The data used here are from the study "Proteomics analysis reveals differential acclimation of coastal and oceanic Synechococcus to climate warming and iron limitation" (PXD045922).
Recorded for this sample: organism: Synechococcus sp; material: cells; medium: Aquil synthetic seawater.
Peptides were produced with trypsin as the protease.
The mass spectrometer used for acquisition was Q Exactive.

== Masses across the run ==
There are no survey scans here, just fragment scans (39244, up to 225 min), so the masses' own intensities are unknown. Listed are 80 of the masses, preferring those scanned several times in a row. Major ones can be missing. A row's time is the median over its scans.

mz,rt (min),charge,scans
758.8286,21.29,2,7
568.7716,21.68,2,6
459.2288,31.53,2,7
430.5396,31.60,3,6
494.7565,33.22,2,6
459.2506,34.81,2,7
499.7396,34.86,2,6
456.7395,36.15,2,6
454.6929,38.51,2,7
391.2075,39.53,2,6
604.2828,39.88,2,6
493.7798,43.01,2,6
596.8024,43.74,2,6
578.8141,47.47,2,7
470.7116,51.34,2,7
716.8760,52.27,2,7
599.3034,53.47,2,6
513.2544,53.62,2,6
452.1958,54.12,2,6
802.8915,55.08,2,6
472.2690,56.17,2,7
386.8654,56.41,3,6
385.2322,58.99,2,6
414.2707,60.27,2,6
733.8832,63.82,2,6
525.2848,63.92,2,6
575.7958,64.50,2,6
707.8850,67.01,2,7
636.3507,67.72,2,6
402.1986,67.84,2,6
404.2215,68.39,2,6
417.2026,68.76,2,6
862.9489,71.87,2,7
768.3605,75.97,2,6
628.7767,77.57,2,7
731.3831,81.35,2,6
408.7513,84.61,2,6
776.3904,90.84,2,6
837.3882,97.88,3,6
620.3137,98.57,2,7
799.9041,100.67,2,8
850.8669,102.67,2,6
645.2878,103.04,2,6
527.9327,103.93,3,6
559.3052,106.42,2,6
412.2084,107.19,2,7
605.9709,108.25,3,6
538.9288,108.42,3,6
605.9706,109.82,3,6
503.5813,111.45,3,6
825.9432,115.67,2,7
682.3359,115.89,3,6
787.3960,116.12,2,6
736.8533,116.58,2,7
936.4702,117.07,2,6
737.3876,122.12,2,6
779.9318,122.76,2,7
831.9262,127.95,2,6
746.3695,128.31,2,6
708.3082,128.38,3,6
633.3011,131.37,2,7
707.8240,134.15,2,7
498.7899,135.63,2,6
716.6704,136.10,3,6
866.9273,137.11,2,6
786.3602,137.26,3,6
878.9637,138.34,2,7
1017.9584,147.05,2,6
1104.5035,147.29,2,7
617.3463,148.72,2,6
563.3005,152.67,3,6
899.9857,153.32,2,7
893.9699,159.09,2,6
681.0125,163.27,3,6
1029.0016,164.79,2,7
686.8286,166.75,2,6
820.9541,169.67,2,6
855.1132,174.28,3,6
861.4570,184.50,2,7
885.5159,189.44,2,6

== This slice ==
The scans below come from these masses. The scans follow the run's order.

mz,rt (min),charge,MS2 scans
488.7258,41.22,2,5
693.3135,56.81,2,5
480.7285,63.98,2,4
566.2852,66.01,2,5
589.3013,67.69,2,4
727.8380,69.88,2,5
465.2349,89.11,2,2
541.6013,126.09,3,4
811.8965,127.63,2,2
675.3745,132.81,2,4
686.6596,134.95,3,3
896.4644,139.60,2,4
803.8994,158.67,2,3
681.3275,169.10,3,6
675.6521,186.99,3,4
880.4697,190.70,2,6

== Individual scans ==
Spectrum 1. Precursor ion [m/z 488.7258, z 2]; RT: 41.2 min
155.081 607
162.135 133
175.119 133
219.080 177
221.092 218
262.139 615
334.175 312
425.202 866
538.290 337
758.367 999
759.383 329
Assigned peaks: y2 +DK = 262.139 | y3 +Y = 425.202 | y4 +I = 538.290 | y6 +GY = 758.367 | b2 +AM(ox) = 219.080 | b2-CH4SO = 155.081 | internal-GY = 221.092 | internal-GYI = 334.175
Suggested sequence: AM(ox)GYIYDK
Est. probability: 0.99

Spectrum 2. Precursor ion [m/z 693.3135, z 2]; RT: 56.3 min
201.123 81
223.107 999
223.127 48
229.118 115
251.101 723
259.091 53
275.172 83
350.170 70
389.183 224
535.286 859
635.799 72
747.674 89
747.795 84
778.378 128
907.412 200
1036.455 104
Assigned peaks: y2 +QK = 275.172 | y4 +PY = 535.286 | y7 +AGD = 778.378 | y8 +E = 907.412 | y9 +E = 1036.455 | b2 +SY = 251.101 | b3 +V = 350.170 | a2 = 223.107 | internal-VE-CO = 201.123 | internal-VE = 229.118 | internal-EE = 259.091 | internal-PYQ = 389.183
Suggested sequence: SYVEEAGDPYQK
Est. probability: 0.99

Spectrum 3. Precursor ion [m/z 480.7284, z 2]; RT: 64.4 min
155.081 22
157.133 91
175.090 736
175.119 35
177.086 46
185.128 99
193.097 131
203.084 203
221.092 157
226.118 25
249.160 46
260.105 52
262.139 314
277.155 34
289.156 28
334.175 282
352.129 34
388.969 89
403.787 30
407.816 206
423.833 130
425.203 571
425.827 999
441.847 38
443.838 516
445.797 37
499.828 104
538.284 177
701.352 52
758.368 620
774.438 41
Against scan 1, the neutral mass is about 15.99 Da lighter. Shared peaks include that scan's y2, y3, y4 and y6. Shifted by that mass: that scan's b2 to 203.084.
Assigned peaks: y2 +DK = 262.139 | y3 +Y = 425.203 | y4 +I = 538.284 | y5 +Y = 701.352 | y6 +G = 758.368 | b2 +AM = 203.084 | b3 +G = 260.105 | a2 = 175.090 | internal-GY-CO = 193.097 | internal-GY = 221.092 | internal-YI-CO = 249.160 | internal-YI = 277.155 | internal-GYI = 334.175 | internal-MGY = 352.129
Suggested sequence: AMGYIYDK
Est. probability: 0.99

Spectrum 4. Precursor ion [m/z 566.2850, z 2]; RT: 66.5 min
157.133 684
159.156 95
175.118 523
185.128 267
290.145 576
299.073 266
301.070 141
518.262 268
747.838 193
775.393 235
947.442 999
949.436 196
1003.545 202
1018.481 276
Assigned peaks: y1 +R = 175.118 | y2 +D = 290.145 | y4 +LD = 518.262 | y7 +ASV = 775.393 | y9 +GD = 947.442 | y10 +A = 1018.481 | b2 +LA = 185.128 | a2 = 157.133
Suggested sequence: LAGDASVLDDR
Est. probability: 0.99

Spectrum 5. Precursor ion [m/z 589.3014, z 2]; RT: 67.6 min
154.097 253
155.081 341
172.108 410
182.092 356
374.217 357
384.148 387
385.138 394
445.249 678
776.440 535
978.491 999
Assigned peaks: y3 +AQR = 374.217 | y4 +A = 445.249 | y7 +AFL = 776.440 | y9 +SD = 978.491 | b2-H2O = 182.092 | b4-H2O = 384.148 | b4-NH3 = 385.138 | a2 = 172.108
Suggested sequence: QASDAFLAAQR
Est. probability: 0.90

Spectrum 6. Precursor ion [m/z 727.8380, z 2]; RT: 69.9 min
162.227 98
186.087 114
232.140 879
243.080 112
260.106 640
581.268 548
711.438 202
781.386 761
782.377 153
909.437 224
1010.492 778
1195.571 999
Assigned peaks: y2 +GR = 232.140 | y5 +SFD = 581.268 | y7 +SI = 781.386 | y8 +Q = 909.437 | y9 +T = 1010.492 | y11 +GQ = 1195.571 | b2 +MQ = 260.106 | b2-NH3 = 243.080 | internal-QG = 186.087
Suggested sequence: MQGQTQSISFDGR
Est. probability: 0.99

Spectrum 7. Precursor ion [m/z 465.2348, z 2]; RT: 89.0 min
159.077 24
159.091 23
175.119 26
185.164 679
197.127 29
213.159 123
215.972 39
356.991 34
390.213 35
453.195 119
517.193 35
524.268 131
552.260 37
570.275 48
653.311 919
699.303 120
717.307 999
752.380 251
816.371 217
Assigned peaks: y4 = 517.193 | y6 +SI = 717.307 | y7 +V = 816.371 | b2 +IV = 213.159 | y4-CH4SO = 453.195 | y6-CH4SO = 653.311 | y6-H2O = 699.303 | y7-CH4SO = 752.380 | a2 = 185.164
Suggested sequence: IVSITEVM(ox) plus a sodium ion in place of a proton (+21.982 Da), site not determined
Est. probability: 0.25

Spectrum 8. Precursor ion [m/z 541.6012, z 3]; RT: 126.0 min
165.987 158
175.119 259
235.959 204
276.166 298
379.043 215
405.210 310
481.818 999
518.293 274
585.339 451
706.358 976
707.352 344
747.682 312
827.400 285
Assigned peaks: y1 +R = 175.119 | y2 +T = 276.166 | y3 +E = 405.210 | y4 +I = 518.293 | y6 +GM = 706.358
Suggested sequence: ANETM(ox)GIALGMIETR
Est. probability: 0.90

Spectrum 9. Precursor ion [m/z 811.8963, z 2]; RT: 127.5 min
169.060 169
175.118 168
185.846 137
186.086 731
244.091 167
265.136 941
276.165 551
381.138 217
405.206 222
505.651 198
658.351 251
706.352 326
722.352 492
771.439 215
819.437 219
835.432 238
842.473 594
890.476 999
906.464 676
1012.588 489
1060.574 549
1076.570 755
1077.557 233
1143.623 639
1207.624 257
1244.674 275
The same neutral mass as scan 8, in a different charge state, but 2 min later. The peaks in common include that scan's y1, y2, y3 and y6.
Assigned peaks: y1 +R = 175.118 | y2 +T = 276.165 | y3 +E = 405.206 | y6 +GMI = 706.352 | y7 +L = 819.437 | y8 +A = 890.476 | y10 +GI = 1060.574 | y11 +M(ox) = 1207.624 | b2 +AN = 186.086 | b2-NH3 = 169.060
Suggested sequence: ANETM(ox)GIALGMIETR
Est. probability: 0.70
Other contenders: ANETMGIALGM(ox)IETR, probability 0.25

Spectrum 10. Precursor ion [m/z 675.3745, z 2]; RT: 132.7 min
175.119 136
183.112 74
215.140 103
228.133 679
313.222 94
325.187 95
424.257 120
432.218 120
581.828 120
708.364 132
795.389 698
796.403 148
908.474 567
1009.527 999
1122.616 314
Assigned peaks: y1 +R = 175.119 | y4 +GAE = 432.218 | y6 +YL = 708.364 | y7 +S = 795.389 | y8 +L = 908.474 | y9 +T = 1009.527 | y10 +I = 1122.616 | b3 +AGV = 228.133 | b5-H2O = 424.257 | internal-IT = 215.140
Suggested sequence: AGVITLSYLGAER
Est. probability: 0.99

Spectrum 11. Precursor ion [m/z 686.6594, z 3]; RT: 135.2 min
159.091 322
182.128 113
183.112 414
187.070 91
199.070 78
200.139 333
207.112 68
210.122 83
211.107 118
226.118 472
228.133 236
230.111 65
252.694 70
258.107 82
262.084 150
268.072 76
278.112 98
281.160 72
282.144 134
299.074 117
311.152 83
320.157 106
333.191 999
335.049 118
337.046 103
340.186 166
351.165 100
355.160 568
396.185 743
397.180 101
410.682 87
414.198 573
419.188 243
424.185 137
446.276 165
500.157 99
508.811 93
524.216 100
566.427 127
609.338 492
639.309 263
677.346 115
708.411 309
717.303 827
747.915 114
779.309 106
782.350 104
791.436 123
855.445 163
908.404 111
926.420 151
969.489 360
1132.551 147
Assigned peaks: y2 +WK = 333.191 | y3 +L = 446.276 | y4 +Y = 609.338 | y5 +V = 708.411 | y6 +M(ox) = 855.445 | y7 +N = 969.489 | y8 +Y = 1132.551 | b2 +QV = 228.133 | b4 +AD = 414.198 | b6 +PQ = 639.309 | b9 +ESA = 926.420 | b2-H2O = 210.122 | b2-NH3 = 211.107 | b3-H2O = 281.160 | b3-NH3 = 282.144 | b4-H2O = 396.185 | b9-H2O = 908.404 | a2 = 200.139 | internal-AD = 187.070 | internal-PQ = 226.118 | internal-QE-CO = 230.111 | internal-QE = 258.107 | internal-NM(ox) = 262.084 | internal-YN = 278.112 | internal-PQE = 355.160 | internal-YNM(ox)V = 524.216 | imm. W = 159.091
Suggested sequence: QVADPQESAYNM(ox)VYLWK
Est. probability: 0.99

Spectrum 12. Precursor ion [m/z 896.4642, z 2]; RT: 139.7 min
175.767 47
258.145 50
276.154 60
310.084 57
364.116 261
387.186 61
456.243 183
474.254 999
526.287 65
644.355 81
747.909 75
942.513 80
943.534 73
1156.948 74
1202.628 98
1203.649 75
Assigned peaks: y2 +EK = 276.154 | y4 +PT = 474.254 | y6 +GI = 644.355 | y9 +GQL = 942.513 | y11 +LM(ox) = 1202.628 | b3 +SEM(ox) = 364.116 | y2-H2O = 258.145 | y4-H2O = 456.243 | b5-CH4SO = 526.287
Suggested sequence: SEM(ox)LLLM(ox)GQLGIPTEK
Est. probability: 0.90

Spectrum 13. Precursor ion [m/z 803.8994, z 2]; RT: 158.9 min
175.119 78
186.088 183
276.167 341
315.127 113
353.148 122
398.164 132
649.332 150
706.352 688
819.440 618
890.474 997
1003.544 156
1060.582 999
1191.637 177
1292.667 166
Against scan 8, this peptide measures about 16.00 Da lighter. Recurring here: scan 8's y1, y2 and y6.
Assigned peaks: y1 +R = 175.119 | y2 +T = 276.167 | y5 +MIE = 649.332 | y6 +G = 706.352 | y7 +L = 819.440 | y8 +A = 890.474 | y9 +I = 1003.544 | y10 +G = 1060.582 | y11 +M = 1191.637 | y12 +T = 1292.667 | b2 +AN = 186.088 | b3 +E = 315.127 | b4-H2O = 398.164
Suggested sequence: ANETMGIALGMIETR
Est. probability: 0.99

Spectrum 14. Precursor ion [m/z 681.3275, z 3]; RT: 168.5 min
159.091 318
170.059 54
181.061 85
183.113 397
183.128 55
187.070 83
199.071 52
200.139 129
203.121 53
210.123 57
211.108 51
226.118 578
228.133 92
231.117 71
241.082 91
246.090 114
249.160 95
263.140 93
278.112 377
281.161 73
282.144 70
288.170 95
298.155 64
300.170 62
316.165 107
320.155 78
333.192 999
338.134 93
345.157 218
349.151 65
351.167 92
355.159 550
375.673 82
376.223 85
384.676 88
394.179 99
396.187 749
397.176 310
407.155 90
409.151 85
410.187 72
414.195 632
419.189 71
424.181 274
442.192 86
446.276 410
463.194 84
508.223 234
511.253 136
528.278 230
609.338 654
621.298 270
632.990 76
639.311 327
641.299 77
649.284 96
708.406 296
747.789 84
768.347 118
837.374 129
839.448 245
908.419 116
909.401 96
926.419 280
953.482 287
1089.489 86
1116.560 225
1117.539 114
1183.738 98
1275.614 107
Relative to scan 11, this peptide measures about 16.00 Da lighter. Shared peaks include that scan's b2, b4, b6, b9, y2, y3, y4 and y5. Moved by the same mass: scan 11's y6 to 839.448, y7 to 953.482, y8 to 1116.560.
Assigned peaks: y2 +WK = 333.192 | y3 +L = 446.276 | y4 +Y = 609.338 | y5 +V = 708.406 | y6 +M = 839.448 | y7 +N = 953.482 | y8 +Y = 1116.560 | b2 +QV = 228.133 | b4 +AD = 414.195 | b5 +P = 511.253 | b6 +Q = 639.311 | b7 +E = 768.347 | b9 +SA = 926.419 | b10 +Y = 1089.489 | y2-NH3 = 316.165 | b2-H2O = 210.123 | b2-NH3 = 211.108 | b3-H2O = 281.161 | b3-NH3 = 282.144 | b4-H2O = 396.187 | b4-NH3 = 397.176 | b6-H2O = 621.298 | b8-H2O = 837.374 | b9-H2O = 908.419 | b9-NH3 = 909.401 | a2 = 200.139 | internal-AD = 187.070 | internal-MV-CO = 203.121 | internal-PQ = 226.118 | internal-MV = 231.117 | internal-NM = 246.090 | internal-VY = 263.140 | internal-YN = 278.112 | internal-LW = 300.170 | internal-NMV = 345.157 | internal-AYN = 349.151 | internal-PQE = 355.159 | internal-VYL = 376.223 | internal-MVY = 394.179 | internal-YNM = 409.151 | internal-PQES = 442.192 | internal-YNMV = 508.223 | imm. W = 159.091
Suggested sequence: QVADPQESAYNMVYLWK
Est. probability: 0.99

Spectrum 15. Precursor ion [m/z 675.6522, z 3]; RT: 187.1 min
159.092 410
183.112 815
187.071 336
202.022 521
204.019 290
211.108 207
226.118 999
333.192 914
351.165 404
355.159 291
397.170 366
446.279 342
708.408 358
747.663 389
Relative to scan 14, the neutral mass is about 17.03 Da lighter. Shared peaks include scan 14's y2, y3 and y5. Moved by the same mass: that scan's b2 to 211.108, b4 to 397.170.
Assigned peaks: y2 +WK = 333.192 | y3 +L = 446.279 | y5 +VY = 708.408 | b2 +(pyro)-QV = 211.108 | b4 +AD = 397.170 | a2 = 183.112 | internal-AD = 187.071 | internal-PQ = 226.118 | internal-PQE = 355.159 | imm. W = 159.092
Suggested sequence: (pyro)-QVADPQESAYNMVYLWK
Est. probability: 0.90

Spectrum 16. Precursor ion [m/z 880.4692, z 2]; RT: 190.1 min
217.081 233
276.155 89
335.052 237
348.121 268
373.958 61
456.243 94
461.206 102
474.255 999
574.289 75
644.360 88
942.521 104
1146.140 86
Relative to scan 12, the neutral mass is about 31.99 Da lighter. Recurring here: that scan's y2, y4, y6 and y9.
Assigned peaks: y2 +EK = 276.155 | y4 +PT = 474.255 | y6 +GI = 644.360 | y9 +GQL = 942.521 | b2 +SE = 217.081 | b3 +M = 348.121 | b4 +L = 461.206 | b5 +L = 574.289 | y4-H2O = 456.243
Suggested sequence: SEMLLLMGQLGIPTEK
Est. probability: 0.99

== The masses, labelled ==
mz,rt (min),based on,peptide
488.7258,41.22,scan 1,AM(ox)GYIYDK
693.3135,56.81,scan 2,SYVEEAGDPYQK
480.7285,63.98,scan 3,AMGYIYDK
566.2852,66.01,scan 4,LAGDASVLDDR
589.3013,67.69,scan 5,QASDAFLAAQR
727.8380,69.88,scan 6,MQGQTQSISFDGR
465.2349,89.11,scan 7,"IVSITEVM(ox), carrying a sodium ion in place of a proton (+21.982 Da) at an undetermined site (only a guess)"
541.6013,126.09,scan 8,ANETM(ox)GIALGMIETR
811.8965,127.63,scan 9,ANETM(ox)GIALGMIETR (site uncertain)
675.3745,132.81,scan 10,AGVITLSYLGAER
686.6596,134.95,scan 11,QVADPQESAYNM(ox)VYLWK
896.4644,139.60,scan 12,SEM(ox)LLLM(ox)GQLGIPTEK
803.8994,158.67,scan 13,ANETMGIALGMIETR
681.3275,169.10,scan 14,QVADPQESAYNMVYLWK
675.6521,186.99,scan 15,(pyro)-QVADPQESAYNMVYLWK
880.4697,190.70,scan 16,SEMLLLMGQLGIPTEK